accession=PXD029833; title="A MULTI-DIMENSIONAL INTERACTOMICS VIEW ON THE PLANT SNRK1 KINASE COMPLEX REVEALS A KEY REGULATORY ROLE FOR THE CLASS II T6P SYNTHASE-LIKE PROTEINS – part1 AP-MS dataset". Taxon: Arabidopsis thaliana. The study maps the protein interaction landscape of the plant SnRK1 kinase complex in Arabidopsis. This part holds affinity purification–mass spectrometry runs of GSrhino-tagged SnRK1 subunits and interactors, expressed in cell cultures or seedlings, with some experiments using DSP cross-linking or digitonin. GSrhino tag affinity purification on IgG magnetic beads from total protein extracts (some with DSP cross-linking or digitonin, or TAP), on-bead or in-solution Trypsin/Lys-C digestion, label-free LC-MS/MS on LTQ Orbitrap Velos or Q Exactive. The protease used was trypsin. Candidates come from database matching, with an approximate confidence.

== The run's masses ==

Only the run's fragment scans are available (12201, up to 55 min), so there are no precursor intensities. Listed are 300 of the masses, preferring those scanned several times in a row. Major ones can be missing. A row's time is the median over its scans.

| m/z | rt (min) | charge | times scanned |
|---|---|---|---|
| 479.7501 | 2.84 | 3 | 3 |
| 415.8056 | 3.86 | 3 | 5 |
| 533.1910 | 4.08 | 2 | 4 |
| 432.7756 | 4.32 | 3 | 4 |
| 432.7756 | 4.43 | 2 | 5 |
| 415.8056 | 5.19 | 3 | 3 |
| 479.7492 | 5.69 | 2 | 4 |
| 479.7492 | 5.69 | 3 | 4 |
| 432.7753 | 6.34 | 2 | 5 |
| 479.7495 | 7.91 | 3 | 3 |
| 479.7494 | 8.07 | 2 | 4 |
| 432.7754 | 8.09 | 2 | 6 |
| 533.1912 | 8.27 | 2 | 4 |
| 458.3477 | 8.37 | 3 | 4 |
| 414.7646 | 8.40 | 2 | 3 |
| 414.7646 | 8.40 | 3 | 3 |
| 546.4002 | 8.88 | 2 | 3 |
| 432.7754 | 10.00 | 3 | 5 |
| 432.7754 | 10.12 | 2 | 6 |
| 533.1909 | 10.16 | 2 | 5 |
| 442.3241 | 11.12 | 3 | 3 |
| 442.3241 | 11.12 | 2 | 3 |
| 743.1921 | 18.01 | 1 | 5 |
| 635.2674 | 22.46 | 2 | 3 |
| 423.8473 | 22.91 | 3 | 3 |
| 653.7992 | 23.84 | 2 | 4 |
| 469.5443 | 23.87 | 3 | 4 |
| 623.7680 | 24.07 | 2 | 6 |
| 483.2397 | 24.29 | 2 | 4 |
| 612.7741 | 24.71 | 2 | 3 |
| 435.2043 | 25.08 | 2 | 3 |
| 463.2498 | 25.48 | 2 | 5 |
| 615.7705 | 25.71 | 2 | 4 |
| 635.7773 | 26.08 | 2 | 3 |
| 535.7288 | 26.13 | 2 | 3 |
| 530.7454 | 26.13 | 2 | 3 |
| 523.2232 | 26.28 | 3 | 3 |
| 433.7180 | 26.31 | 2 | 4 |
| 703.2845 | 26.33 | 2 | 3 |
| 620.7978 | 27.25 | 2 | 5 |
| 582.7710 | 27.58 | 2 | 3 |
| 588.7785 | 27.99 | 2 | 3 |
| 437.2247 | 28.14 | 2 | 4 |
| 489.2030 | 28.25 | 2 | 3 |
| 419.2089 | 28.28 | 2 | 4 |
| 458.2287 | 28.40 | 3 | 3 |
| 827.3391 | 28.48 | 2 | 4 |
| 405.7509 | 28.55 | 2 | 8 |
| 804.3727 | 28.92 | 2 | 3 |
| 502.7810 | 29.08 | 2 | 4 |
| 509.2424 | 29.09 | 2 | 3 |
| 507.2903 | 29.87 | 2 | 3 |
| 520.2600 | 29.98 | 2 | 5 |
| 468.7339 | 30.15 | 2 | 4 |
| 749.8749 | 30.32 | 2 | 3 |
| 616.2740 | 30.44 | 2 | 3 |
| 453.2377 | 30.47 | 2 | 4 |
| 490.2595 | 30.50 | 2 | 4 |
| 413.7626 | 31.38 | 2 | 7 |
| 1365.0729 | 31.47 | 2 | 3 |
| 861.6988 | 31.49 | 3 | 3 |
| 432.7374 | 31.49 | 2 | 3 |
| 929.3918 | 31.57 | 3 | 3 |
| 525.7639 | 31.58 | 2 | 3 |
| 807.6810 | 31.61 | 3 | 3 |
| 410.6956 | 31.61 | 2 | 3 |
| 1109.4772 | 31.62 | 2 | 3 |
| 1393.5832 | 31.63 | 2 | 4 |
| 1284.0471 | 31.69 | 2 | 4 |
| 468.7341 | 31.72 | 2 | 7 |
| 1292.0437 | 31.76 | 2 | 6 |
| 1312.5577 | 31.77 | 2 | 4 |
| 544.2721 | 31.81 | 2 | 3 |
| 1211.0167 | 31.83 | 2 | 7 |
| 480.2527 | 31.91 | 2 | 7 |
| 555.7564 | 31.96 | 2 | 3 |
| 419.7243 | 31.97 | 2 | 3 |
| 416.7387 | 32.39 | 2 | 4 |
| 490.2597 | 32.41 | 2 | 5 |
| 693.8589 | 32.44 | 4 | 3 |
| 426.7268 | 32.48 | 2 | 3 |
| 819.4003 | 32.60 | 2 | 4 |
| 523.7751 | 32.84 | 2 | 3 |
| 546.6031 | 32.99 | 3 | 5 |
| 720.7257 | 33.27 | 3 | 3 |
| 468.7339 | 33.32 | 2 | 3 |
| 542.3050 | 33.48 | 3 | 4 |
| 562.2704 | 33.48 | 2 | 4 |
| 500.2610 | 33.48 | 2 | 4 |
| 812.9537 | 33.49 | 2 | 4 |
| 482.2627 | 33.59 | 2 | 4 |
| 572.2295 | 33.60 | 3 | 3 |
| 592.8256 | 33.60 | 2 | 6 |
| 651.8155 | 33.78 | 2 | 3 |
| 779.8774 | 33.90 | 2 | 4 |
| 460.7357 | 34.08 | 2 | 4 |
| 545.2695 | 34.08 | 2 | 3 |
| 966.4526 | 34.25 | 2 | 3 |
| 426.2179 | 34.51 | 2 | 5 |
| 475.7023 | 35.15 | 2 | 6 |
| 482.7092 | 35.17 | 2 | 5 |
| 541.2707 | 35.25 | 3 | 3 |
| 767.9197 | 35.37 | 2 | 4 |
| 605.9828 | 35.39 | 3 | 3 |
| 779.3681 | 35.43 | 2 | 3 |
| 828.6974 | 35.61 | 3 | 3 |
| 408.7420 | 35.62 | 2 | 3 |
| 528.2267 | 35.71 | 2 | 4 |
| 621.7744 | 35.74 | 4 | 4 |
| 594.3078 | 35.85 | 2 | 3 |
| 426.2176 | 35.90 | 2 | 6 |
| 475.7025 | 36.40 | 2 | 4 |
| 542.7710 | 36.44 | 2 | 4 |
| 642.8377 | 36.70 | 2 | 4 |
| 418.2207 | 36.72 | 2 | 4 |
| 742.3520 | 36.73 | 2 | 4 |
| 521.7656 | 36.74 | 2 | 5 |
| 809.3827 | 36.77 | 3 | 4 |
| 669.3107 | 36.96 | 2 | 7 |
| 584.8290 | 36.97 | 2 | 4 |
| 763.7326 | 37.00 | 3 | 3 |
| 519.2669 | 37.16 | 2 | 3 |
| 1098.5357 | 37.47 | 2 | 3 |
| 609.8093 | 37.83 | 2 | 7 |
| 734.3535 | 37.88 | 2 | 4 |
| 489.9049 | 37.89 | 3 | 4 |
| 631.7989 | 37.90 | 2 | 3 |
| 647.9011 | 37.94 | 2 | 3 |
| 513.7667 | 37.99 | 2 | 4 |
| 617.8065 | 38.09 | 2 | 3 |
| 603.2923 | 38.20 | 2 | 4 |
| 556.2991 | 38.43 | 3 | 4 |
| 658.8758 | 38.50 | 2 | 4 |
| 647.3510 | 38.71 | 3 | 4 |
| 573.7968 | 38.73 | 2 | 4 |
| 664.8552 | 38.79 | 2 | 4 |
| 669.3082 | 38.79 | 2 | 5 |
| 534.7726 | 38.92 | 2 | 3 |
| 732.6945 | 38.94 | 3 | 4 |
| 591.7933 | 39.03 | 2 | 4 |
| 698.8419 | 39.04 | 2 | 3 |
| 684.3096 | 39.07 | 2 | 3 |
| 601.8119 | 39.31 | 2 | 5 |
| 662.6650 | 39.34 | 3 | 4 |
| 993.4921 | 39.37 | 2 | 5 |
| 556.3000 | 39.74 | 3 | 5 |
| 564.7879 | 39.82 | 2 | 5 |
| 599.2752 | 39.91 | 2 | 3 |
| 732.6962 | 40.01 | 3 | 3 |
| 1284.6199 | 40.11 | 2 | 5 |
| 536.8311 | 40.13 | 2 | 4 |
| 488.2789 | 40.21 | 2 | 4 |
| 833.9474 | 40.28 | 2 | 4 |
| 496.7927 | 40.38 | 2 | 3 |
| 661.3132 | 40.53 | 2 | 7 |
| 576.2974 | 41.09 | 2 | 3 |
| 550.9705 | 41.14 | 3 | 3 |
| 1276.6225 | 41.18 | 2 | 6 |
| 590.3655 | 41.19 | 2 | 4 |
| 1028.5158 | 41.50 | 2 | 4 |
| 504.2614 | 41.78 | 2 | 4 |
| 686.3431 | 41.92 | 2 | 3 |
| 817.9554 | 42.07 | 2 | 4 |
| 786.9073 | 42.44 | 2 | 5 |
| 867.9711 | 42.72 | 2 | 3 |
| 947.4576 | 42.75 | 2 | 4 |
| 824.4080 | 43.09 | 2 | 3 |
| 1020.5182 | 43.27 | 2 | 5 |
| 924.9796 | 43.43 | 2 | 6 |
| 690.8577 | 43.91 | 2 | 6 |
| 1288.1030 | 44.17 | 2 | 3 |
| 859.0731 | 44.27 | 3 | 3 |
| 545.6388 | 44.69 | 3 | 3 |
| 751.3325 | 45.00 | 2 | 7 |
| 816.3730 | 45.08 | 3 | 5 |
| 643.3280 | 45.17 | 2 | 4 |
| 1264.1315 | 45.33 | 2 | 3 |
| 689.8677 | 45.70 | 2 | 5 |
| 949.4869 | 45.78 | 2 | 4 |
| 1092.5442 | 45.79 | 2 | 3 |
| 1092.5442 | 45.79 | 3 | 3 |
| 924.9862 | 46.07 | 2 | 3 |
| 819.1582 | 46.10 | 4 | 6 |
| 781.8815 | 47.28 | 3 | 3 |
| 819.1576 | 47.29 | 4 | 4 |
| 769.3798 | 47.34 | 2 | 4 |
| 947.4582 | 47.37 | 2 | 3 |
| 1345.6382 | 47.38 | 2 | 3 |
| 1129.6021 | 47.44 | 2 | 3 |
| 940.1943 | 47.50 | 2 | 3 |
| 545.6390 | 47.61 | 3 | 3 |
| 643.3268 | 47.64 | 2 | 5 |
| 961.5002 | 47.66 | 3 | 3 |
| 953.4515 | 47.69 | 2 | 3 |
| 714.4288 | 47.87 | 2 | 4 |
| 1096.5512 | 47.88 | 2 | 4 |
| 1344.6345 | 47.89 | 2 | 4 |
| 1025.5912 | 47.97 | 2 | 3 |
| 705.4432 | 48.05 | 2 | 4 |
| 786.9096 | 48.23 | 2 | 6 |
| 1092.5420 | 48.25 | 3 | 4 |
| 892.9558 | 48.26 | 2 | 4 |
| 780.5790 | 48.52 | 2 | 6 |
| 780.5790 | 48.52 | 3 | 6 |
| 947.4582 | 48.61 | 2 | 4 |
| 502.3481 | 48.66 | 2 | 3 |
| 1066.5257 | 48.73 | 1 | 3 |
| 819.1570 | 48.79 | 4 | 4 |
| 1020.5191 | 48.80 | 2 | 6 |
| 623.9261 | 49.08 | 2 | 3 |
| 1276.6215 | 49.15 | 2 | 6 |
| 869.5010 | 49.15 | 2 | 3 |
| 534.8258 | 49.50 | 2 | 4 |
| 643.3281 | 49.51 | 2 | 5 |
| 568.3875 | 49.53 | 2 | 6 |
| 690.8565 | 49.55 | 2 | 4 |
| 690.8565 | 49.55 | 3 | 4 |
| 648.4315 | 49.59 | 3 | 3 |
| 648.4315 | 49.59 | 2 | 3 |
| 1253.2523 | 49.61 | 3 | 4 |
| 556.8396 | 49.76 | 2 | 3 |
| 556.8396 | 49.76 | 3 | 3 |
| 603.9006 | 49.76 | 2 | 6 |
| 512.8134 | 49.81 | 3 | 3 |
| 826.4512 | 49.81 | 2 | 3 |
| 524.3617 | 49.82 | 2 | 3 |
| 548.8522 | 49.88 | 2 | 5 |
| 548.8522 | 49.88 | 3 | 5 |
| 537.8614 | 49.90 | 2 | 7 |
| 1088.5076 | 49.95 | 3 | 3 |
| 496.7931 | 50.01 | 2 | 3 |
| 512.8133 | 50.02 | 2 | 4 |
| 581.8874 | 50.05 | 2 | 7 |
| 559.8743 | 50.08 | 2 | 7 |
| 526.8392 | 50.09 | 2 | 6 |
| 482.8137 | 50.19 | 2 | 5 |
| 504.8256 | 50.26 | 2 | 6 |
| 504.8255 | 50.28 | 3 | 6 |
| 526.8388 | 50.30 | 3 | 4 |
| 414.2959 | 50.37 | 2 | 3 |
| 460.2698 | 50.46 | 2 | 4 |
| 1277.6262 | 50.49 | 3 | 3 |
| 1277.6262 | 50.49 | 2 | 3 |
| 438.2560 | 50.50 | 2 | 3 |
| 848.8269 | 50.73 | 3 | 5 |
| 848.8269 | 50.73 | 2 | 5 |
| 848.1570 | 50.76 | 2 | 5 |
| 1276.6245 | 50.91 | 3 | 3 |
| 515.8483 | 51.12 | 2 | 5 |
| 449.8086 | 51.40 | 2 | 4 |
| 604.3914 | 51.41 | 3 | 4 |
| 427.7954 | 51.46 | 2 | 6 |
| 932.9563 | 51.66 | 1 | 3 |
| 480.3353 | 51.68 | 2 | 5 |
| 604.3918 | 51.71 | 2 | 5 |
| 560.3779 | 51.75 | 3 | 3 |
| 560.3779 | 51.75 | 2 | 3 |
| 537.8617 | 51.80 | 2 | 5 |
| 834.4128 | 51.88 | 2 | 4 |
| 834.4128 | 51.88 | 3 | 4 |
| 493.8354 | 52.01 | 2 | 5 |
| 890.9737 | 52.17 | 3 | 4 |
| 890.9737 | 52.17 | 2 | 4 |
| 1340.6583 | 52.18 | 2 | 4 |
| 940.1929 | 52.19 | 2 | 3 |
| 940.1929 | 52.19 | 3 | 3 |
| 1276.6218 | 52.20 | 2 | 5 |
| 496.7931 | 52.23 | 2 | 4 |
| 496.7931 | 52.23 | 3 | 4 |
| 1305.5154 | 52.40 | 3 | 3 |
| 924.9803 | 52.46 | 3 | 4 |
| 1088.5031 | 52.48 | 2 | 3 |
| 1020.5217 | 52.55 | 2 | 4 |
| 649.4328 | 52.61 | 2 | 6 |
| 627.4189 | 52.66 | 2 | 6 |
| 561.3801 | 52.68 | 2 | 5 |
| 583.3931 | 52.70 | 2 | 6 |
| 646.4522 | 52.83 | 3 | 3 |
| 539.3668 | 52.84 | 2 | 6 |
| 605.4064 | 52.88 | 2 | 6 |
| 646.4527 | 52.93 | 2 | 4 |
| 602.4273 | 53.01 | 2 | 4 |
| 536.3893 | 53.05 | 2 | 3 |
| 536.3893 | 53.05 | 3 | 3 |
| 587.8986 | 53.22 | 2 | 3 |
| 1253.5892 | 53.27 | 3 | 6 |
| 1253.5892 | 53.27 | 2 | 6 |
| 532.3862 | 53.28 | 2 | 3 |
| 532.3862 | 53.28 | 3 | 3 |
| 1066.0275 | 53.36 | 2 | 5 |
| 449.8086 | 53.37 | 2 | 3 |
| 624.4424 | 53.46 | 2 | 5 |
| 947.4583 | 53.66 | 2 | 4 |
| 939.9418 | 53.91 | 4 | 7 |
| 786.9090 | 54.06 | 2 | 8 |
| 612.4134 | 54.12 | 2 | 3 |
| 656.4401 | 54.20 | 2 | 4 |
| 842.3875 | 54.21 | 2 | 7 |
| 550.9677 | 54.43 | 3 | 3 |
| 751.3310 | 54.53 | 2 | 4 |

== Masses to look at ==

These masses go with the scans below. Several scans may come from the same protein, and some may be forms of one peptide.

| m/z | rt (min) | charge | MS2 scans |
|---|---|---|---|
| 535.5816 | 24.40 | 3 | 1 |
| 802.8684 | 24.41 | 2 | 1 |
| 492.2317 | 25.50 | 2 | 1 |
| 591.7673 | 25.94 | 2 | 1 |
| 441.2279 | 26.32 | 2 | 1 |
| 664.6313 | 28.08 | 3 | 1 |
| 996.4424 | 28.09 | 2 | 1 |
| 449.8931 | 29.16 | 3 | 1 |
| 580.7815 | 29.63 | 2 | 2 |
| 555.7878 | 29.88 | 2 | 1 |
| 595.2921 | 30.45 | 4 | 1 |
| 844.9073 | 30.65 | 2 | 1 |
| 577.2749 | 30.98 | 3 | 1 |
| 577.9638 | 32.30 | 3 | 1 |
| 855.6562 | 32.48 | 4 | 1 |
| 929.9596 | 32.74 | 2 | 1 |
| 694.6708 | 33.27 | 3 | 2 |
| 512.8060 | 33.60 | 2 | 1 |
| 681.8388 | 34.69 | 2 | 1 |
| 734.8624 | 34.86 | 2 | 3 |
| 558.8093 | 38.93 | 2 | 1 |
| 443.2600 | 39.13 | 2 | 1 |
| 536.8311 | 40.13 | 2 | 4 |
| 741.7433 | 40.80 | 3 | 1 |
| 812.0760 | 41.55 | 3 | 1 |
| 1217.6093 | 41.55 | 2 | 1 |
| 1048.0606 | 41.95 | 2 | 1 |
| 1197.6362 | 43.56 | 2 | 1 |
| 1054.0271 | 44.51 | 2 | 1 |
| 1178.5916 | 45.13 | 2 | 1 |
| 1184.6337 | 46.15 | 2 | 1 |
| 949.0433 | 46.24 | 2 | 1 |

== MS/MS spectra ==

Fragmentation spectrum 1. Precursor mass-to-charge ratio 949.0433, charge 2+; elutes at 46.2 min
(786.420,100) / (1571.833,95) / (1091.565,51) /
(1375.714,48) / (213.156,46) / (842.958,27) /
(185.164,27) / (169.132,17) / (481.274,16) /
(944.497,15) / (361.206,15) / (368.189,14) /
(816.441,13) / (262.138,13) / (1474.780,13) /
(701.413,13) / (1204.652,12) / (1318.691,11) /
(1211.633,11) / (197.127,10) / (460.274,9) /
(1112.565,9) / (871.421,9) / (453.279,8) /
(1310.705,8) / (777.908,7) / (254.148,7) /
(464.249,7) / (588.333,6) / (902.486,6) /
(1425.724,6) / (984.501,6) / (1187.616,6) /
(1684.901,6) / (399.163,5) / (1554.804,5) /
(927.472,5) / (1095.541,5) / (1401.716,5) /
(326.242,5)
Putative peptide: LVIPVGNIFQDLQVVDK [very strong, 99%]
Ion assignments: int. PV-CO (169.13), a2 (185.16), int. PV (197.13), b2 (213.16), int. PVG (254.15), y2 (262.14), b3 (326.24), y3 (361.21), int. PVGN (368.19), y4 (460.27), int. PVGNI (481.27), y5 (588.33), y6 (701.41), y14-NH3^2 (777.91), y14^2 (786.42), y7 (816.44), y15^2 (842.96), y8-NH3 (927.47), y8 (944.50), y9 (1091.57), y10-NH3 (1187.62), y10 (1204.65), y11 (1318.69), y12 (1375.71), y13 (1474.78), y14-NH3 (1554.80), y14 (1571.83), y15 (1684.90)

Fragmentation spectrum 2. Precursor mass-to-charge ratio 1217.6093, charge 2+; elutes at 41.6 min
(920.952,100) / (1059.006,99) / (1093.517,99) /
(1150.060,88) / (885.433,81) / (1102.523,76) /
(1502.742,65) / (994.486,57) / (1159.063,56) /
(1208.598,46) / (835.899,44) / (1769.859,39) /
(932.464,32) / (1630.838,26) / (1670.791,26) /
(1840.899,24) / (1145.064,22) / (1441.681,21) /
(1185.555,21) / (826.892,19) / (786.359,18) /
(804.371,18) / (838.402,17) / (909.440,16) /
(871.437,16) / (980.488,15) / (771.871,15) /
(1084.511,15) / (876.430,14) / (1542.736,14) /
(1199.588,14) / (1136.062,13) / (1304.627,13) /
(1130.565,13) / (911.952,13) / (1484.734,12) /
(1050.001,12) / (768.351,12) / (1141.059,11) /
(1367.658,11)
Putative peptide: GLGDSSSSLKPTSSHTQVAFESIV [very strong, 99%]
Ion assignments: b16^2 (771.87), b9-H2O (786.36), b9 (804.37), b17-H2O^2 (826.89), b17^2 (835.90), b18-H2O^2 (876.43), b18^2 (885.43), b19-H2O^2 (911.95), b19^2 (920.95), b10 (932.46), b20^2 (994.49), b21-H2O^2 (1050.00), b21^2 (1059.01), b22-H2O^2 (1093.52), b22^2 (1102.52), b12 (1130.57), b23-H2O^2 (1150.06), b23^2 (1159.06), b13-H2O (1199.59), p-H2O^2 (1208.60), b14 (1304.63), b15 (1441.68), y14-H2O (1484.73), y14 (1502.74), b16 (1542.74), y15 (1630.84), b17 (1670.79), b18 (1769.86), b19 (1840.90)

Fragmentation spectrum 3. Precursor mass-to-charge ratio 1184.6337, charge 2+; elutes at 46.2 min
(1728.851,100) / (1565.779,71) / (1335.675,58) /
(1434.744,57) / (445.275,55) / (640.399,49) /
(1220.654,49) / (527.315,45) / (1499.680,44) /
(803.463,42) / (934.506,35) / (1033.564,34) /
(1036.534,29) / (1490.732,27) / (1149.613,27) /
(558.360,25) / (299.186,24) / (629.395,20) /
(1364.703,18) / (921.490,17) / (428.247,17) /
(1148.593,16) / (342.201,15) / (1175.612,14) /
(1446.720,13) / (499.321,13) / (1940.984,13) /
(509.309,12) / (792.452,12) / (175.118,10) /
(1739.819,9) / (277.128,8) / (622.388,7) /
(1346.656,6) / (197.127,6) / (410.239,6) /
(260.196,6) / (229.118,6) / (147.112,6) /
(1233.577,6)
Putative peptide: KGIEVLYMVDAIDEYAIGQLK [strong, 90%]
Ion assignments: y1 (147.11), int. EV (229.12), y2 (260.20), int. IEV (342.20), b4-H2O (410.24), b4 (428.25), y4 (445.28), a5 (499.32), b5-H2O (509.31), b5 (527.32), y5 (558.36), b6-H2O (622.39), y6 (629.40), b6 (640.40), y7 (792.45), b7 (803.46), y8 (921.49), b8 (934.51), b9 (1033.56), y9 (1036.53), b10 (1148.59), y10 (1149.61), p-H2O^2 (1175.61), y11 (1220.65), y12 (1335.68), y13 (1434.74), y14 (1565.78), y15 (1728.85), y17 (1940.98)

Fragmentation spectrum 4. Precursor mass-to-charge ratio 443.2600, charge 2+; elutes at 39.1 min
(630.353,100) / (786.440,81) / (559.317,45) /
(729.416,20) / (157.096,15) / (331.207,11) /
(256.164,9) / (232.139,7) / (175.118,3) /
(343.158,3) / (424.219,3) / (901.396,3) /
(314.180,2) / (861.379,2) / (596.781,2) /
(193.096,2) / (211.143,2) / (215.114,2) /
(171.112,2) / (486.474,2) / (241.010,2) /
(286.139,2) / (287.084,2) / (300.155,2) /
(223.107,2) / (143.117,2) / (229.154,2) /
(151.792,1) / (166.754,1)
Putative peptide: VGVADIVGR [very strong, 99%]
Ion assignments: int. VA-CO (143.12), b2 (157.10), int. VA (171.11), y1 (175.12), y2-NH3 (215.11), y2 (232.14), b3 (256.16), int. VAD (286.14), int. ADI (300.16), y3-NH3 (314.18), y3 (331.21), int. GVAD (343.16), b5-H2O (424.22), y5 (559.32), y6 (630.35), y7 (729.42), y8 (786.44)

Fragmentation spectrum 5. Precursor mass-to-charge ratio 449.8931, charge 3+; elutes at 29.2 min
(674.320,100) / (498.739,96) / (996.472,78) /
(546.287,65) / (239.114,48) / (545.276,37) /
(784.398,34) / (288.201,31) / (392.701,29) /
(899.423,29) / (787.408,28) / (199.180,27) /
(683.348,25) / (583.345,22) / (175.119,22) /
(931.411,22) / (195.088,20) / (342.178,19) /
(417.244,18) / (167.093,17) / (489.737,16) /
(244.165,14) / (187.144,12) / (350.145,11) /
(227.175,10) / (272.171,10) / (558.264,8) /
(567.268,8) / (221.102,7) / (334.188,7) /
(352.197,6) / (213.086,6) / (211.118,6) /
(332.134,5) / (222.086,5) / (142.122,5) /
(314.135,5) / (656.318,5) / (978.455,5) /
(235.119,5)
Putative peptide: ITHPDTHEELR [very strong, 99%]
Ion assignments: y1 (175.12), a2 (187.14), int. TH-CO (211.12), int. PD (213.09), int. TH-H2O (221.10), int. HP (235.12), int. TH (239.11), y2 (288.20), int. PDT (314.14), b3-H2O (334.19), y5^2 (342.18), int. HPD (350.15), b3 (352.20), y6^2 (392.70), y3 (417.24), y8-H2O^2 (489.74), y8^2 (498.74), y4 (546.29), y9-H2O^2 (558.26), y9^2 (567.27), y5 (683.35), y6 (784.40), y7 (899.42), y8-H2O (978.46), y8 (996.47)

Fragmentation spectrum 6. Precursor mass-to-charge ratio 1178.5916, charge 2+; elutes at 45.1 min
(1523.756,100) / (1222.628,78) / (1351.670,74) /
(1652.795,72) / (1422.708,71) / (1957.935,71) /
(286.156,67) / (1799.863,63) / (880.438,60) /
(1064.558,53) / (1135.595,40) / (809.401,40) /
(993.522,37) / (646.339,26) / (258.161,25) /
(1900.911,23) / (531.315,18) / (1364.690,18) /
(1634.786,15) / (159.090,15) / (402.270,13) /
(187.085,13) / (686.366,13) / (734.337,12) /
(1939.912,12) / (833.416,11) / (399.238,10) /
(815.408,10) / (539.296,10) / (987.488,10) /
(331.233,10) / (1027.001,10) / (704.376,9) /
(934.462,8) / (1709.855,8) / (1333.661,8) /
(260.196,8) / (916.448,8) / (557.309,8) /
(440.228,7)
Putative peptide: VWLGTFETAESAALAYDEAALK [very strong, 99%]
Ion assignments: immonium W (159.09), a2 (258.16), y2 (260.20), b2 (286.16), y3 (331.23), b3 (399.24), y4 (402.27), y5 (531.32), b5-H2O (539.30), b5 (557.31), y6 (646.34), b6-H2O (686.37), b6 (704.38), y7 (809.40), b7-H2O (815.41), b7 (833.42), y8 (880.44), b8-H2O (916.45), b8 (934.46), b9-H2O (987.49), y9 (993.52), y20-H2O^2 (1027.00), y10 (1064.56), y11 (1135.60), y12 (1222.63), y13-H2O (1333.66), y13 (1351.67), y14 (1422.71), y15 (1523.76), y16-H2O (1634.79), y16 (1652.80), y17 (1799.86), y18 (1900.91), y19-H2O (1939.91), y19 (1957.94)

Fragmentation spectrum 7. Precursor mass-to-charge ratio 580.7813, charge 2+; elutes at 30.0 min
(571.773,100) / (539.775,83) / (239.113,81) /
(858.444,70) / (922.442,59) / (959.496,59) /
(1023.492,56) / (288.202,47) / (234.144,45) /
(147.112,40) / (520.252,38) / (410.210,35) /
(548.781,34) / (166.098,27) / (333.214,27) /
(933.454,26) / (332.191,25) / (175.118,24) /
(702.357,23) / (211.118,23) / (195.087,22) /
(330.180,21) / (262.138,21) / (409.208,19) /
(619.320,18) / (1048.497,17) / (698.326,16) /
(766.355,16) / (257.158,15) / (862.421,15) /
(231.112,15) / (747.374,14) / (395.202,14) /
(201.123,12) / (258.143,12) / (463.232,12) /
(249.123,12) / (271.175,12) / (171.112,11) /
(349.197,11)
Putative peptide: HTGVM[Oxidation]VGMGQK [very strong, 99%]
Ion assignments: y1 (147.11), a2 (211.12), b2 (239.11), y2-H2O (257.16), y2-NH3 (258.14), y3 (332.19), b4 (395.20), y4 (463.23), y5 (520.25), p-CH4SO^2 (548.78), p-H2O^2 (571.77), y6 (619.32), b7 (698.33), y7-CH4SO (702.36), y7 (766.36), y9-CH4SO (858.44), y9 (922.44), y10-CH4SO (959.50), y10 (1023.49)

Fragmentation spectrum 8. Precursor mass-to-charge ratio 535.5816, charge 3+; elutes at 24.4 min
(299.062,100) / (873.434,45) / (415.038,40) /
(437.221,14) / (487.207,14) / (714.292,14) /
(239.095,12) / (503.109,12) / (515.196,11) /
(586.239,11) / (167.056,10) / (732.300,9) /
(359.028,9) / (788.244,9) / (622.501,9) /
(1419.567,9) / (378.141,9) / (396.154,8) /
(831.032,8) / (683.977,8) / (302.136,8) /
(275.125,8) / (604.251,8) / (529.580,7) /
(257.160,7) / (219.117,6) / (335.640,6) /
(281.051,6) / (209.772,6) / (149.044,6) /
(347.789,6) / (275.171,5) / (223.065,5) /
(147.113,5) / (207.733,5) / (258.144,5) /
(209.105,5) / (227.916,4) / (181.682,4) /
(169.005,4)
Putative peptide: EEHHAQPDKEEQK [strong, 90%]
Ion assignments: y1 (147.11), y2-H2O (257.16), y2-NH3 (258.14), y2 (275.17), b3-H2O (378.14), b3 (396.15), y7^2 (437.22), b4-H2O (515.20), p-H2O^3 (529.58), b5-H2O (586.24), b5 (604.25), b6-H2O (714.29), b6 (732.30), y7 (873.43)

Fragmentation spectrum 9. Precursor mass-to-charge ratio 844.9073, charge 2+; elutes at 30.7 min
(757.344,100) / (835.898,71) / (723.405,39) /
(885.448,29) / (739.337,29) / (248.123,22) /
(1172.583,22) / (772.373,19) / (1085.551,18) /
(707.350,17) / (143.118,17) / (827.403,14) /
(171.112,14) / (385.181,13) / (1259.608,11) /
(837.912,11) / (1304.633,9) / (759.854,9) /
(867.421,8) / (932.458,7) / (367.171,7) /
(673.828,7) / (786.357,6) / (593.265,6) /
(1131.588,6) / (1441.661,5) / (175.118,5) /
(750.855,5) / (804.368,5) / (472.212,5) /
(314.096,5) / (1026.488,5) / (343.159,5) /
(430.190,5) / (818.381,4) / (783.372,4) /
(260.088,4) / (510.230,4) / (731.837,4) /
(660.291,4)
Against scan 2, this peptide measures about 745.40 Da lighter. Recurring here: that scan's b9, b10 and b14. Moved by the same mass: that scan's y14 to 757.34 (y7 here).
Putative peptide: GLGDSSSSLKPTSSHTQ [very strong, 99%]
Ion assignments: a2 (143.12), b2 (171.11), y2 (248.12), int. GDS (260.09), b4 (343.16), y3-H2O (367.17), y3 (385.18), b5 (430.19), y4 (472.21), int. PTSSH (510.23), y6 (660.29), y13^2 (673.83), y7-H2O (739.34), y7 (757.34), y15^2 (759.85), b9-H2O (786.36), b9 (804.37), p-H2O^2 (835.90), y8-H2O (867.42), b10 (932.46), y10 (1085.55), y11 (1172.58), y12 (1259.61), b14 (1304.63)

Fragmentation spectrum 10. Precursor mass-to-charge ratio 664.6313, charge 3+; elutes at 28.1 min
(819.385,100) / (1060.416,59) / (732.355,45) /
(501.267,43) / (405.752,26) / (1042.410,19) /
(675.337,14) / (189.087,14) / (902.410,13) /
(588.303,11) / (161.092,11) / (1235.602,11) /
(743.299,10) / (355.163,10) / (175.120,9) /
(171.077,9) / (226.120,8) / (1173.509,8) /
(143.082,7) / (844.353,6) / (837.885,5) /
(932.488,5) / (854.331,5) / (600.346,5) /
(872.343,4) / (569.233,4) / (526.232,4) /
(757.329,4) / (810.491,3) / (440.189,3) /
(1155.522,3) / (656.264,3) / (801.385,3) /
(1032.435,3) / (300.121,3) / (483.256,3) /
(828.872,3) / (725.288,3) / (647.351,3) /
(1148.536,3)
Putative peptide: STEGSSHASSEISGSSPQEK [strong, 90%]
Ion assignments: a2 (161.09), b2-H2O (171.08), b2 (189.09), int. PQ (226.12), b3-H2O (300.12), int. PQE (355.16), y4-H2O (483.26), y4 (501.27), y5 (588.30), y6 (675.34), y7 (732.36), y15-NH3^2 (757.33), y8-H2O (801.39), y8 (819.39), y17-H2O^2 (828.87), y17^2 (837.89), b9 (844.35), y18^2 (902.41), b11-H2O (1042.41), b11 (1060.42), y11 (1148.54), b12 (1173.51)

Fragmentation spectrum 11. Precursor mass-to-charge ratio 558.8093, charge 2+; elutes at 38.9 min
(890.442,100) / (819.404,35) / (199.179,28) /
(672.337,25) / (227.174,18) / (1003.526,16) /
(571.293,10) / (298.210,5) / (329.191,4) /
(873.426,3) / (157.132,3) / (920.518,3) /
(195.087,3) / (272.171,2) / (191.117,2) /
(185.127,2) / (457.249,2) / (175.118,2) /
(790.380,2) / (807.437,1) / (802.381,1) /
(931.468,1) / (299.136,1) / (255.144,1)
Putative peptide: ILAFTNQGPR [very strong, 99%]
Ion assignments: int. LA-CO (157.13), y1 (175.12), int. LA (185.13), a2 (199.18), b2 (227.17), y2-NH3 (255.14), y2 (272.17), b3 (298.21), y3 (329.19), y4 (457.25), y5 (571.29), y6 (672.34), y7-NH3 (802.38), y7 (819.40), y8 (890.44), y9 (1003.53)

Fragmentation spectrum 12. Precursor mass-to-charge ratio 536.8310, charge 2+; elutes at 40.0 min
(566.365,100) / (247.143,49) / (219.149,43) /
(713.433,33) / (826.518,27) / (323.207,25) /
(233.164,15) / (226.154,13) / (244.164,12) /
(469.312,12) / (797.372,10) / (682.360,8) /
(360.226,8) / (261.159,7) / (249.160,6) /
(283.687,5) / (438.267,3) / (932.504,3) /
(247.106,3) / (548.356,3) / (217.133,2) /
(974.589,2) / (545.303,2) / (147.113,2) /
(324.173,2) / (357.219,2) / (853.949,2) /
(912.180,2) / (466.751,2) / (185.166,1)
Putative peptide: VFIFPPKPK [very strong, 99%]
Ion assignments: y1 (147.11), a2 (219.15), y2-H2O (226.15), int. FI-CO (233.16), y2 (244.16), b2 (247.14), int. FI (261.16), y5^2 (283.69), int. PPK (323.21), y6^2 (357.22), b3 (360.23), y4 (469.31), y5 (566.37), y6 (713.43), y7 (826.52)

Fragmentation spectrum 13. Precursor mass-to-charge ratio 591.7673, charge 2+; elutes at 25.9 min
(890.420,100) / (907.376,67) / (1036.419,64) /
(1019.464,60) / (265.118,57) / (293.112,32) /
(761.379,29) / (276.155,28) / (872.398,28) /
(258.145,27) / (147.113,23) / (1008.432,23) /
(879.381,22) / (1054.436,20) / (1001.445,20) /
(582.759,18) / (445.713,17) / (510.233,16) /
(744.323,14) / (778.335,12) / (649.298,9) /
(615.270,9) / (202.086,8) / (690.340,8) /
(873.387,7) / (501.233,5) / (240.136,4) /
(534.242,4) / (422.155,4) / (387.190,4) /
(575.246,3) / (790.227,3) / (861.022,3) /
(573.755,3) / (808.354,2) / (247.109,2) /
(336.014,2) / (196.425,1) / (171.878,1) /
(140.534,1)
Putative peptide: YEEAREEEK [very strong, 99%]
Ion assignments: y1 (147.11), y2-H2O (258.15), a2 (265.12), y2 (276.16), b2 (293.11), y3-H2O (387.19), b3 (422.16), y7^2 (445.71), y8-H2O^2 (501.23), y8^2 (510.23), y4 (534.24), p-H2O^2 (582.76), b5 (649.30), y5 (690.34), y6 (761.38), b6 (778.34), y7-NH3 (873.39), a7 (879.38), y7 (890.42), b7 (907.38), y8-H2O (1001.45), a8 (1008.43), y8 (1019.46), b8 (1036.42)

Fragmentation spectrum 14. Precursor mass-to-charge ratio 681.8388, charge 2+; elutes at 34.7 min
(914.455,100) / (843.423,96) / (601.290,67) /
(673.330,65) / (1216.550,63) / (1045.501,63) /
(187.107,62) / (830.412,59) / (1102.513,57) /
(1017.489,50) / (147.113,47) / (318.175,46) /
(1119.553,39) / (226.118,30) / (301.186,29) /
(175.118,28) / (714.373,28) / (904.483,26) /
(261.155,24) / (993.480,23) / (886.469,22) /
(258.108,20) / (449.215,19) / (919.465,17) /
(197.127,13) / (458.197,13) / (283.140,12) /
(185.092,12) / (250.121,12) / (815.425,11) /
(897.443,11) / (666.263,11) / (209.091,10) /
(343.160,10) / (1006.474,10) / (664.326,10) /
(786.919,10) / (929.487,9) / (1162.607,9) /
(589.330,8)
Putative peptide: RLESDLEAMGNK [very strong, 99%]
Ion assignments: y1 (147.11), y2 (261.16), y3 (318.18), y4 (449.22), b5 (601.29), p-NH3^2 (673.33), b6 (714.37), a7 (815.43), b7 (843.42), b8-NH3 (897.44), b8 (914.46), b9 (1045.50), b10 (1102.51), b11 (1216.55)

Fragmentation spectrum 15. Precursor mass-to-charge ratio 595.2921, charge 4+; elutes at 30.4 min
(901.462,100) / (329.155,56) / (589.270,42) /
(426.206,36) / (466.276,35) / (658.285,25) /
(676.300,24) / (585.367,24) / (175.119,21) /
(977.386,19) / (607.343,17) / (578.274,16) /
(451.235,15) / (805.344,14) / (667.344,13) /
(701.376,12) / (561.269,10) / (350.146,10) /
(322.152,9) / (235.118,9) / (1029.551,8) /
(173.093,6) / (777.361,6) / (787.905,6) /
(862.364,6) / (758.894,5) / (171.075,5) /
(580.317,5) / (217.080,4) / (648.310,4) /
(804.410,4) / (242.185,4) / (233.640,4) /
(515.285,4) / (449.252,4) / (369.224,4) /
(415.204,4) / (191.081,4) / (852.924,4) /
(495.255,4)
Putative peptide: RGDPYSEGDSTALKPHSNPPPR [very strong, 99%]
Ion assignments: int. TA (173.09), y1 (175.12), int. SE (217.08), y4^2 (233.64), int. PH (235.12), int. LK (242.19), int. PHS (322.15), b3 (329.16), y3 (369.22), b4 (426.21), y4-NH3 (449.25), y8^2 (451.24), y4 (466.28), y9^2 (515.29), y5 (580.32), b5 (589.27), y11^2 (607.34), a6 (648.31), b6-H2O (658.29), y6 (667.34), b6 (676.30), y13^2 (701.38), y14^2 (758.89), y7 (804.41), b7 (805.34), b8 (862.36), y8 (901.46), b9 (977.39), y9 (1029.55)

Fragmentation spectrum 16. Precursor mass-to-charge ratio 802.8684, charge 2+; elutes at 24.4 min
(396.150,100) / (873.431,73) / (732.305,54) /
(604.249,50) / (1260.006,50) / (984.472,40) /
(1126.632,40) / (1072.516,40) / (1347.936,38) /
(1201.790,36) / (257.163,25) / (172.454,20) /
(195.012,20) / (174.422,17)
The same neutral mass as scan 8, at another charge and at about the same time. The peaks in common include scan 8's b3, b5, b6 and y7.
Putative peptide: EEHHAQPDKEEQK [strong, 90%]
Ion assignments: b3 (396.15), b5 (604.25), b6 (732.31), y7 (873.43), y9 (1072.52)

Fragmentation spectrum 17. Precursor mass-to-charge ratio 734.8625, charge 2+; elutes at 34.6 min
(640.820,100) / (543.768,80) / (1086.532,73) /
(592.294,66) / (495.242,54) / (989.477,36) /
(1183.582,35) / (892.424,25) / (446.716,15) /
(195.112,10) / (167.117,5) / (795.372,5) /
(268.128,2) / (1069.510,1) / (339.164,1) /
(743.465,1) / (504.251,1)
Putative peptide: unknown

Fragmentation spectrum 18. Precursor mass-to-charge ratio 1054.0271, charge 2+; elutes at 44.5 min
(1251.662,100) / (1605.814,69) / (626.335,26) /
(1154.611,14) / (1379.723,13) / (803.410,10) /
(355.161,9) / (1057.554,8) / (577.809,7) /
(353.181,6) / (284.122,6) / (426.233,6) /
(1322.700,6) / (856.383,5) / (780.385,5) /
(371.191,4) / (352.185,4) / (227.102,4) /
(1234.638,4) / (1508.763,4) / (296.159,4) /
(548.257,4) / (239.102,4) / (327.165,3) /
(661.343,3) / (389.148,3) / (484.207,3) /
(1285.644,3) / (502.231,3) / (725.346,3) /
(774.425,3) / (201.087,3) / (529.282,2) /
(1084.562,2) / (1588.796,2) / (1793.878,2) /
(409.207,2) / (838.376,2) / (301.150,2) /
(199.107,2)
Putative peptide: EALGMPEGAPPPWLINMQR [very strong, 99%]
Ion assignments: int. PE-CO (199.11), b2 (201.09), int. PE (227.10), int. PEG (284.12), b3-H2O (296.16), b4-H2O (353.18), int. PEGA (355.16), b4 (371.19), b5 (502.23), y4 (548.26), y9^2 (577.81), y10^2 (626.34), y5 (661.34), y6 (774.43), y14^2 (803.41), b9-H2O (838.38), b9 (856.38), y8 (1057.55), y9 (1154.61), y10-NH3 (1234.64), y10 (1251.66), y11 (1322.70), y12 (1379.72), y13 (1508.76), y14-NH3 (1588.80), y14 (1605.81), y16 (1793.88)

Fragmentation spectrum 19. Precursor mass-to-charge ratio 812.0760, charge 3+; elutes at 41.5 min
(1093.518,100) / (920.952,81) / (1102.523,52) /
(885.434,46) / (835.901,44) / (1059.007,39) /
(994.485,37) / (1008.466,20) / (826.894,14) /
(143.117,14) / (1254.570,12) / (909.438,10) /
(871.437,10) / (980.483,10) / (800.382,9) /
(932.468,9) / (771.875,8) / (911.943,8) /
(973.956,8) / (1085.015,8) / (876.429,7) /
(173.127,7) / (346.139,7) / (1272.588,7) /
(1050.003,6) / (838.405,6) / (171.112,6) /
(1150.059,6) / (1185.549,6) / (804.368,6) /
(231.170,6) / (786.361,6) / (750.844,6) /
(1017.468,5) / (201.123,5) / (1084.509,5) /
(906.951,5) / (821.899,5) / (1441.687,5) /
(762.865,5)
The same neutral mass as scan 2, at another charge and at about the same time. The peaks in common include scan 2's b15, b16^2, b17^2, b18^2, b19^2, b20^2, b21^2 and b22^2.
Putative peptide: GLGDSSSSLKPTSSHTQVAFESIV [strong, 90%]
Ion assignments: a2 (143.12), b2 (171.11), int. SL-CO (173.13), int. SL (201.12), y2 (231.17), b16-H2O^2 (762.87), b16^2 (771.88), b9-H2O (786.36), b9 (804.37), b17-H2O^2 (826.89), b17^2 (835.90), b18-H2O^2 (876.43), b18^2 (885.43), b19-H2O^2 (911.94), b19^2 (920.95), b10 (932.47), b20^2 (994.49), b21-H2O^2 (1050.00), b21^2 (1059.01), b22-H2O^2 (1093.52), b22^2 (1102.52), b23-H2O^2 (1150.06), b15 (1441.69)

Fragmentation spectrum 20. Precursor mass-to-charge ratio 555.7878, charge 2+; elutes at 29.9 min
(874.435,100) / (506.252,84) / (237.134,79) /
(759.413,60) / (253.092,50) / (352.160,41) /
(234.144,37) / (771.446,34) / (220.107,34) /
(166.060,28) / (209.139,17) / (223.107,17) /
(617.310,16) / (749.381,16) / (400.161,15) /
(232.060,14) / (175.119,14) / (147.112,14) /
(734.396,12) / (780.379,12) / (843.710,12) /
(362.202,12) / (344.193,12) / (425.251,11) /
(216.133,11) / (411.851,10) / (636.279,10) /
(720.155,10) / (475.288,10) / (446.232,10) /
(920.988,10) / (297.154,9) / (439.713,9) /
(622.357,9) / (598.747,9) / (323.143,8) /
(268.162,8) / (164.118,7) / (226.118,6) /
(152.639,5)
Putative peptide: VHDHFLQSK [very strong, 99%]
Ion assignments: y1 (147.11), a2 (209.14), y2-H2O (216.13), y2 (234.14), b2 (237.13), int. HD (253.09), y3-H2O (344.19), b3 (352.16), y3 (362.20), int. DHF (400.16), y4 (475.29), y8^2 (506.25), y5 (622.36), y6 (759.41), y7 (874.44)

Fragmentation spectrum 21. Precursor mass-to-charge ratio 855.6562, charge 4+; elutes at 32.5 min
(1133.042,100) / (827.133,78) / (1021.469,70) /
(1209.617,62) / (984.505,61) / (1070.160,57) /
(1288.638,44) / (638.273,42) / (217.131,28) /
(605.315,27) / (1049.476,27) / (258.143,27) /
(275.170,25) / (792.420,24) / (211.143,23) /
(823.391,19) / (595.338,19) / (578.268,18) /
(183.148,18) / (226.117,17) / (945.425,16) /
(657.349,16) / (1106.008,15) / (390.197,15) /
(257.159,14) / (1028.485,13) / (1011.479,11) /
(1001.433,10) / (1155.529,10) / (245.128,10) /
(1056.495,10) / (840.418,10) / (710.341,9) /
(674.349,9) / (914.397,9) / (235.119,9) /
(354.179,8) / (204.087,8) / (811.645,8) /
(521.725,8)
Putative peptide: LPFGGSM[Oxidation]SPHQPQQHQYHHPQPQQQIDQK [strong, 90%]
Ion assignments: a2 (183.15), b2 (211.14), int. PF-CO (217.13), int. QP (226.12), int. PH (235.12), int. PF (245.13), y2-H2O (257.16), y2-NH3 (258.14), y2 (275.17), int. QPQ (354.18), y3 (390.20), b11^2 (578.27), y10^2 (605.32), int. PQQQID (710.34), y8 (984.51), y16-H2O^2 (1011.48), y26^3 (1021.47), b19^2 (1106.01), y18^2 (1133.04), b11 (1155.53), y10 (1209.62)

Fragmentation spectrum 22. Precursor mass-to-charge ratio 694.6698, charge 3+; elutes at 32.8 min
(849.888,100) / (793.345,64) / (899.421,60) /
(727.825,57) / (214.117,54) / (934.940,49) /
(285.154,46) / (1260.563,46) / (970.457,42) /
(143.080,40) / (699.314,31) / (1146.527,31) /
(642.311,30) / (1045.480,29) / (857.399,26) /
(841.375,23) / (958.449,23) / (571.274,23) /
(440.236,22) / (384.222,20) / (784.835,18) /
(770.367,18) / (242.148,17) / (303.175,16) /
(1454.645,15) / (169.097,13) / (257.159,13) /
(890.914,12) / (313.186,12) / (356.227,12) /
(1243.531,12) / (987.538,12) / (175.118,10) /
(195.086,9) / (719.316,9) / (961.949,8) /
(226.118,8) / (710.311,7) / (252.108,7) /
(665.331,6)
Putative peptide: AAAAVLMGHNTSTSQAMHQR [very strong, 99%]
Ion assignments: b2 (143.08), y1 (175.12), int. GH (195.09), b3 (214.12), int. AAV (242.15), int. HN (252.11), a4 (257.16), b4 (285.15), y2 (303.18), int. AAAV (313.19), a5 (356.23), b5 (384.22), y3 (440.24), y4 (571.27), y5 (642.31), y12^2 (699.31), y13-NH3^2 (719.32), y13^2 (727.83), y6 (770.37), y14-NH3^2 (784.84), y14^2 (793.35), y15-NH3^2 (841.38), y15^2 (849.89), y7 (857.40), y16-NH3^2 (890.91), y16^2 (899.42), y17^2 (934.94), y8 (958.45), y18-NH3^2 (961.95), y18^2 (970.46), y9 (1045.48), y10 (1146.53), y11-NH3 (1243.53), y11 (1260.56), y13 (1454.65)

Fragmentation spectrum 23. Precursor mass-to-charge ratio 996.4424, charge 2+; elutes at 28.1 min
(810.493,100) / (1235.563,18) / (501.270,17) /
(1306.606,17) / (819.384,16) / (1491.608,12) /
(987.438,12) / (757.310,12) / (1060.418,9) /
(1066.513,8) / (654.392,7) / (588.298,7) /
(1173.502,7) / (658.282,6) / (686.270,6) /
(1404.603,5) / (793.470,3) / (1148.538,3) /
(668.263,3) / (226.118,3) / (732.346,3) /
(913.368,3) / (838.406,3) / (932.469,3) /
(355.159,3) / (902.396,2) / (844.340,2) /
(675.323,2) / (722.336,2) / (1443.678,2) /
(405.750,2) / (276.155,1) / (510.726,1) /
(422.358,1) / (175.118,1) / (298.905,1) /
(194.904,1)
The same neutral mass as scan 10, in a different charge state and at about the same time. Shared peaks include scan 10's b12, y4, y5, y6, y7, y8, y11 and y18^2.
Putative peptide: STEGSSHASSEISGSSPQEK [very strong, 99%]
Ion assignments: int. PQ (226.12), y2 (276.16), int. PQE (355.16), y4 (501.27), y5 (588.30), a7 (658.28), b7-H2O (668.26), y6 (675.32), b7 (686.27), y14^2 (722.34), y7 (732.35), b8 (757.31), y8 (819.38), b9 (844.34), y18^2 (902.40), b10-H2O (913.37), y9 (932.47), p-H2O^2 (987.44), b11 (1060.42), y11 (1148.54), b12 (1173.50), y12 (1235.56), y13 (1306.61), b15 (1404.60), y14 (1443.68), b16 (1491.61)

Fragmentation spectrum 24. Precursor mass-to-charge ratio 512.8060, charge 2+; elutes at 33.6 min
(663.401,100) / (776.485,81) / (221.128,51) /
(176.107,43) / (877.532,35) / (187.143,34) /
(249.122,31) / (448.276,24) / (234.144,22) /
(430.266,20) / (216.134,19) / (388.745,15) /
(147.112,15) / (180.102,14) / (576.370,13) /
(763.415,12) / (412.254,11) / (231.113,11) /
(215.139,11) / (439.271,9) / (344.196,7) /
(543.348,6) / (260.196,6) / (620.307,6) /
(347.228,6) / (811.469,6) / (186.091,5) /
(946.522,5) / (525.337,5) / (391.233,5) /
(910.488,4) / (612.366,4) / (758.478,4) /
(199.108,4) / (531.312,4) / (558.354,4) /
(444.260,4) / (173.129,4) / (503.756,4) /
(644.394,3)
Putative peptide: FTLKSLTSK [moderate, 75%]; alternatively FTLSKLTSK [very weak, 20%]
Ion assignments (best match): y1 (147.11), int. TL-CO (187.14), int. TL (215.14), y2-H2O (216.13), a2 (221.13), b2-H2O (231.11), y2 (234.14), b2 (249.12), b3-H2O (344.20), y7^2 (388.75), y4-H2O (430.27), y8^2 (439.27), y4 (448.28), y6 (663.40), y7-H2O (758.48), y7 (776.49), y8 (877.53)

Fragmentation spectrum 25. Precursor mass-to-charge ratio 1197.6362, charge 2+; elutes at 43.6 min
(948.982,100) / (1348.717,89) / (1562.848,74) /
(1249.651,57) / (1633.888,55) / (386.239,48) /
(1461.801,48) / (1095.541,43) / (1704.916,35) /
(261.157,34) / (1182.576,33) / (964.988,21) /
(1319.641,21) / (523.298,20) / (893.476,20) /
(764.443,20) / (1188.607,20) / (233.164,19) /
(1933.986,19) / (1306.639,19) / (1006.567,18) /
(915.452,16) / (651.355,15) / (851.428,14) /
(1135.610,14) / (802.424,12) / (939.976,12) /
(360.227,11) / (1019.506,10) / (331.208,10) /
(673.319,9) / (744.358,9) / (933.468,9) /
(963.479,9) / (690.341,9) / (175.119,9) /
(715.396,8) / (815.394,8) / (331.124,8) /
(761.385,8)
Putative peptide: LFVTNDAATIVNELEIQHPAAK [very strong, 99%]
Ion assignments: a2 (233.16), b2 (261.16), int. TND (331.12), b3 (360.23), y4 (386.24), y5 (523.30), y6 (651.36), b6-NH3 (673.32), b6 (690.34), b7-NH3 (744.36), b7 (761.39), y7 (764.44), b8-NH3 (815.39), y8 (893.48), b9-H2O (915.45), b9 (933.47), y9 (1006.57), y10 (1135.61), y11 (1249.65), y12 (1348.72), y13 (1461.80), y14 (1562.85), y15 (1633.89), y16 (1704.92), y18 (1933.99)

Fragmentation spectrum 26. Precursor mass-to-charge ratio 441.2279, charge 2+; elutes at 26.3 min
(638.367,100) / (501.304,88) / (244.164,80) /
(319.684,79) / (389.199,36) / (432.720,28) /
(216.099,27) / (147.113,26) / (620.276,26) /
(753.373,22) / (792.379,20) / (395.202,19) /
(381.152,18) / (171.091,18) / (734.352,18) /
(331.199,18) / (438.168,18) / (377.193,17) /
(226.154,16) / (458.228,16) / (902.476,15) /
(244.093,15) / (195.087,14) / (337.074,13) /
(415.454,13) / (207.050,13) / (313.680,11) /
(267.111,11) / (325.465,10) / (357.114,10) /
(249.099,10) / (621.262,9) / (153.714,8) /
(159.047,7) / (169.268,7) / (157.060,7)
Putative peptide: NEHGISPK [very strong, 99%]
Ion assignments: y1 (147.11), int. HG (195.09), a2 (216.10), y2-H2O (226.15), b2 (244.09), y2 (244.16), int. EH-H2O (249.10), int. EH (267.11), y6^2 (319.68), y3 (331.20), b3 (381.15), int. HGIS (395.20), p-NH3^2 (432.72), b4 (438.17), y5 (501.30), b6-H2O (620.28), b6-NH3 (621.26), y6 (638.37)

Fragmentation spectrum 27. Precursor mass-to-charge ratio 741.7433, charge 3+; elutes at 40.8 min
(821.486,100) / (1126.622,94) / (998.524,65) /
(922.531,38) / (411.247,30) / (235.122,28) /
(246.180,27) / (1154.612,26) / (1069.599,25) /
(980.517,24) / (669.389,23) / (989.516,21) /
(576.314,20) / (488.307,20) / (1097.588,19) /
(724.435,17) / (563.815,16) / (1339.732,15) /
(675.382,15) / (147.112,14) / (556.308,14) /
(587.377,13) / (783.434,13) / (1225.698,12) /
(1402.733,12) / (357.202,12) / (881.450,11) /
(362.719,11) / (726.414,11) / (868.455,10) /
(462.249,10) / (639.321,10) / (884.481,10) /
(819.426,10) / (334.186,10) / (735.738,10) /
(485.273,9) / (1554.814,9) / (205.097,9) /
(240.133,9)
Putative peptide: KQLDALGGTGGVGFTPHVIEVK [very strong, 99%]
Ion assignments: y1 (147.11), int. GF (205.10), b2-NH3 (240.13), y2 (246.18), int. PHV (334.19), y6^2 (362.72), y7^2 (411.25), b10-H2O^2 (462.25), b4 (485.27), y4 (488.31), b5 (556.31), y10^2 (563.82), int. PHVIE (576.31), y5 (587.38), b6 (669.39), int. PHVIEV (675.38), y6 (724.44), b7 (726.41), p-H2O^3 (735.74), b8 (783.43), y7 (821.49), b18^2 (868.46), b9 (884.48), y8 (922.53), b11-H2O (980.52), b20^2 (989.52), b11 (998.52), y9 (1069.60), b12 (1097.59), y10 (1126.62), b13 (1154.61), y11 (1225.70), y13 (1339.73), b15 (1402.73), y16 (1554.81)

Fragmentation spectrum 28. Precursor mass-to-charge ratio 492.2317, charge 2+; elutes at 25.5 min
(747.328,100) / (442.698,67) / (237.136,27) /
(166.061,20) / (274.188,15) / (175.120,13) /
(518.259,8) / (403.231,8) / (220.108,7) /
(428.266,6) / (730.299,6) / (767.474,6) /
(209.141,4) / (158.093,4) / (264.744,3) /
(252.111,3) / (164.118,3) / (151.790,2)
Putative peptide: VHNDDEVR [very strong, 99%]
Ion assignments: y1-NH3 (158.09), y1 (175.12), a2 (209.14), b2 (237.14), int. HN (252.11), y2 (274.19), y3 (403.23), y7^2 (442.70), y4 (518.26), y6-NH3 (730.30), y6 (747.33)

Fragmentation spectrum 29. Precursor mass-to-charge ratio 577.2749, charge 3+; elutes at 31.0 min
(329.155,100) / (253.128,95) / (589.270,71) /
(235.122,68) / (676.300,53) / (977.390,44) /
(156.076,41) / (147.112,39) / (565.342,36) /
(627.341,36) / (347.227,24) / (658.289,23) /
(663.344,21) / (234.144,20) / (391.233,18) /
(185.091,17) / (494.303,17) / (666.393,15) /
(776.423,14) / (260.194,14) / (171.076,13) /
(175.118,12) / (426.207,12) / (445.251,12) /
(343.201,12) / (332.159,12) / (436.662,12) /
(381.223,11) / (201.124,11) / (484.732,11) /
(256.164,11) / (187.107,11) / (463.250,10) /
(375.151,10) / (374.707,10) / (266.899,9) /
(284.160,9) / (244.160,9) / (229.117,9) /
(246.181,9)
Against scan 15, this peptide measures about 648.34 Da lighter. Recurring here: that scan's b3, b4, b5, b6 and b9. Moved by the same mass: scan 15's y7 to 156.08 (y1 here), y8 to 253.13 (y2 here), y9 to 381.22 (y3 here).
Putative peptide: RGDPYSEGDSTALKPH [very strong, 99%]
Ion assignments: y1 (156.08), y2 (253.13), b3 (329.16), int. DSTA (375.15), y3 (381.22), b4 (426.21), y4 (494.30), y5 (565.34), b5 (589.27), b6-H2O (658.29), y6 (666.39), b6 (676.30), b9 (977.39)

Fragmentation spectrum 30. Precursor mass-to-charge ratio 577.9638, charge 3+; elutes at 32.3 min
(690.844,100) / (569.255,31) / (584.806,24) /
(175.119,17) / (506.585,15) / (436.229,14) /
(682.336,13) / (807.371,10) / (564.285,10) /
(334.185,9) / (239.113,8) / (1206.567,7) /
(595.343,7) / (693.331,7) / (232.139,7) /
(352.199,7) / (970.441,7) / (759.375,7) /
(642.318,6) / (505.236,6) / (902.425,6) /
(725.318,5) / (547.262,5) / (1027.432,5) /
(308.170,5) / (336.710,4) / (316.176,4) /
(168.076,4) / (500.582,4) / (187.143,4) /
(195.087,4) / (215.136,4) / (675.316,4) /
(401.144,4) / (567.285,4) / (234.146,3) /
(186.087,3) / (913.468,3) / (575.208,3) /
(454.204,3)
Against scan 5, this peptide measures about 384.21 Da heavier. Recurring here: that scan's b3 and y1. Moved by the same mass, divided by the ion's charge: that scan's y6^2 to 584.81 (y9^2 here), y8^2 to 690.84 (y11^2 here), y9^2 to 759.38 (y12^2 here).
Putative peptide: ITHPDTHEELRLDR [strong, 90%]
Ion assignments: y1 (175.12), a2 (187.14), b2 (215.14), int. TH (239.11), b3-H2O (334.19), y5^2 (336.71), b3 (352.20), y12^3 (506.59), y9^2 (584.81), y10^2 (642.32), y11-NH3^2 (682.34), y11^2 (690.84), y12^2 (759.38), y7-NH3 (913.47)

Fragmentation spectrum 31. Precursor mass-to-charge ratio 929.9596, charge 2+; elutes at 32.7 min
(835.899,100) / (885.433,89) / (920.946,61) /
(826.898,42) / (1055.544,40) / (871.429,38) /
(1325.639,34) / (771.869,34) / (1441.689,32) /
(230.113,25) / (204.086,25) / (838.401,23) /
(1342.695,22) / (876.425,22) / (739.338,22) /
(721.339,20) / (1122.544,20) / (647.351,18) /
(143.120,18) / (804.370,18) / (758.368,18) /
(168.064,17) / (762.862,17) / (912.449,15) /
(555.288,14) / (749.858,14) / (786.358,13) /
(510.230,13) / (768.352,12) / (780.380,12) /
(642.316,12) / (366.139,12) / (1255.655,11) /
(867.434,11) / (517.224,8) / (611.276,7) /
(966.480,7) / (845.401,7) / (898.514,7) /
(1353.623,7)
Against scan 9, this peptide measures about 170.10 Da heavier. The peaks in common include that scan's b9. Shifted by that mass: that scan's y3 to 555.29 (y5 here), y4 to 642.32 (y6 here), y10 to 1255.66 (y12 here), y11 to 1342.70 (y13 here).
Putative peptide: GLGDSSSSLKPTSSHTQVA [very strong, 99%]
Ion assignments: a2 (143.12), int. TQ (230.11), int. PTSSH (510.23), b6 (517.22), y5 (555.29), int. PTSSHT (611.28), y6 (642.32), b15^2 (721.34), b16-H2O^2 (762.86), b16^2 (771.87), b9-H2O (786.36), b9 (804.37), b17-H2O^2 (826.90), b17^2 (835.90), b18-H2O^2 (876.43), b18^2 (885.43), p-H2O^2 (920.95), y10 (1055.54), y12 (1255.66), y13 (1342.70), b15 (1441.69)

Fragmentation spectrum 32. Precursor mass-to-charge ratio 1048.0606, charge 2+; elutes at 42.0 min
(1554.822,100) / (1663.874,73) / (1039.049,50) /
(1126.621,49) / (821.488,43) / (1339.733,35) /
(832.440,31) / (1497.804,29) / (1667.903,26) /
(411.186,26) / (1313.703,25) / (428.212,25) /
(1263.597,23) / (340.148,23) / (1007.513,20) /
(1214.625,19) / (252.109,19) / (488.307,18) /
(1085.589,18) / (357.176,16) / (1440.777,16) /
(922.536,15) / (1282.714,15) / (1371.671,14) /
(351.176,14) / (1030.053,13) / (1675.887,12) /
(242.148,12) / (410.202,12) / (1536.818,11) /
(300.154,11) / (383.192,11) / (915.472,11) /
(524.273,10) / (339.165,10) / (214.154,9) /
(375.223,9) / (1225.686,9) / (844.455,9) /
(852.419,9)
Relative to scan 27, the neutral mass is about 128.10 Da lighter. The peaks in common include that scan's y4, y7, y8, y10, y11, y13 and y16. Moved by the same mass: scan 27's b4 to 357.18 (b3 here), b5 to 428.21 (b4 here).
Putative peptide: QLDALGGTGGVGFTPHVIEVK [very strong, 99%]
Ion assignments: a2 (214.15), b2 (242.15), int. LDA (300.15), b3-H2O (339.17), b3-NH3 (340.15), b3 (357.18), y3 (375.22), b4-H2O (410.20), b4-NH3 (411.19), b4 (428.21), y4 (488.31), b5-NH3 (524.27), y7 (821.49), b10-H2O (852.42), y8 (922.54), p-H2O^2 (1039.05), y10 (1126.62), y11 (1225.69), y12 (1282.71), y13 (1339.73), y14 (1440.78), y15 (1497.80), y16-H2O (1536.82), y16 (1554.82), y17 (1667.90)

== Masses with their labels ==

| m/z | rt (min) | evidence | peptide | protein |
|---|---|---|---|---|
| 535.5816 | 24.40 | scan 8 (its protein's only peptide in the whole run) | EEHHAQPDKEEQK | VQ11 (rests on one peptide) |
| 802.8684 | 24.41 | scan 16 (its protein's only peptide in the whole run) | EEHHAQPDKEEQK | VQ11 (rests on one peptide) |
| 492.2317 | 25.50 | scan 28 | VHNDDEVR | ACC2 (or a close relative) |
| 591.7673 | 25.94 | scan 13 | YEEAREEEK | Proline-rich spliceosome-associated (PSP) family protein (A0A1P8B4Y6) |
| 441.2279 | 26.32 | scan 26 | NEHGISPK | PCMP-H66 |
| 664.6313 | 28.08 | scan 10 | STEGSSHASSEISGSSPQEK | EIF4G |
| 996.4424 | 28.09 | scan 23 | STEGSSHASSEISGSSPQEK | EIF4G |
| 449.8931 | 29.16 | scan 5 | ITHPDTHEELR | EIF4G |
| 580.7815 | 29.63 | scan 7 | HTGVM[Oxidation]VGMGQK | ACT7 (or a close relative) |
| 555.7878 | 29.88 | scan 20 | VHDHFLQSK | PCMP-H66 |
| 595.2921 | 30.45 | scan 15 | RGDPYSEGDSTALKPHSNPPPR | EIF4G |
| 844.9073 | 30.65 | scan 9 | GLGDSSSSLKPTSSHTQ | alpha,alpha-trehalose-phosphate synthase (UDP-forming) (A0A654EMT0) |
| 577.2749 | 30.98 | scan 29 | RGDPYSEGDSTALKPH | EIF4G |
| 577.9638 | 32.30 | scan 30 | ITHPDTHEELRLDR | EIF4G |
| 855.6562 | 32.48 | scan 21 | LPFGGSM[Oxidation]SPHQPQQHQYHHPQPQQQIDQK | AHL13 |
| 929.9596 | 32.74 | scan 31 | GLGDSSSSLKPTSSHTQVA | alpha,alpha-trehalose-phosphate synthase (UDP-forming) (A0A654EMT0) |
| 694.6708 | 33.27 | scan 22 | AAAAVLMGHNTSTSQAMHQR | AHL13 |
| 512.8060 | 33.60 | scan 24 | FTLKSLTSK (uncertain) | At1g11630, if the peptide is right |
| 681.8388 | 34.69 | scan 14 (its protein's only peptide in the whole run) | RLESDLEAMGNK | DMS3 (rests on one peptide) |
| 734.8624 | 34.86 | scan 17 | unknown | - |
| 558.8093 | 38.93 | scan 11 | ILAFTNQGPR | AHL13 |
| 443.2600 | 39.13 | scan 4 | VGVADIVGR | hypothetical protein (A0A654GF01) |
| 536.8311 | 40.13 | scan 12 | VFIFPPKPK | - |
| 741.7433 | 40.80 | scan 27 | KQLDALGGTGGVGFTPHVIEVK | AHL13 |
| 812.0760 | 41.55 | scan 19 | GLGDSSSSLKPTSSHTQVAFESIV | alpha,alpha-trehalose-phosphate synthase (UDP-forming) (A0A654EMT0) |
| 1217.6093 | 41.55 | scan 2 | GLGDSSSSLKPTSSHTQVAFESIV | alpha,alpha-trehalose-phosphate synthase (UDP-forming) (A0A654EMT0) |
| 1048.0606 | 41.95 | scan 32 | QLDALGGTGGVGFTPHVIEVK | AHL13 |
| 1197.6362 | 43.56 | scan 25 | LFVTNDAATIVNELEIQHPAAK | CCT8 |
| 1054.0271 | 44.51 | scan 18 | EALGMPEGAPPPWLINMQR | Proline-rich spliceosome-associated (PSP) family protein (A0A1P8B4Y6) |
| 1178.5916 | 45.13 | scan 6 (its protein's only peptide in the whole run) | VWLGTFETAESAALAYDEAALK | ERF114 (rests on one peptide) |
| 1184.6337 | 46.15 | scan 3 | KGIEVLYMVDAIDEYAIGQLK | HSP90-2 (or a close relative) |
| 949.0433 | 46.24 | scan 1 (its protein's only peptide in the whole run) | LVIPVGNIFQDLQVVDK | PIMT1 (rests on one peptide) |

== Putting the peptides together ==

- Scans 2, 9, 19 and 31: 3 peptides of alpha,alpha-trehalose-phosphate synthase (UDP-forming) (AN1_LOCUS6063, A0A654EMT0). These scans cover residues 833-856 of its 856 residues.
- Scans 5, 10, 15, 23, 29 and 30: 5 peptides of Eukaryotic translation initiation factor 4G (EIF4G, Q76E23). These scans cover residues 378-413 and 697-716 of its 1727 residues.
- Scans 11, 21, 22, 27 and 32: 5 peptides of AT-hook motif nuclear-localized protein 13 (AHL13, Q940I0). These scans cover residues 51-99, 208-229 and 238-247 of its 439 residues.
- Scans 13 and 18: 2 peptides of Proline-rich spliceosome-associated (PSP) family protein (At4g21660, A0A1P8B4Y6). These scans cover residues 412-430 and 632-640 of its 678 residues.
- Scans 20 and 26: 2 peptides of Pentatricopeptide repeat-containing protein At2g15690, mitochondrial (PCMP-H66, Q9ZQE5). These scans cover residues 258-266 and 365-372 of its 579 residues.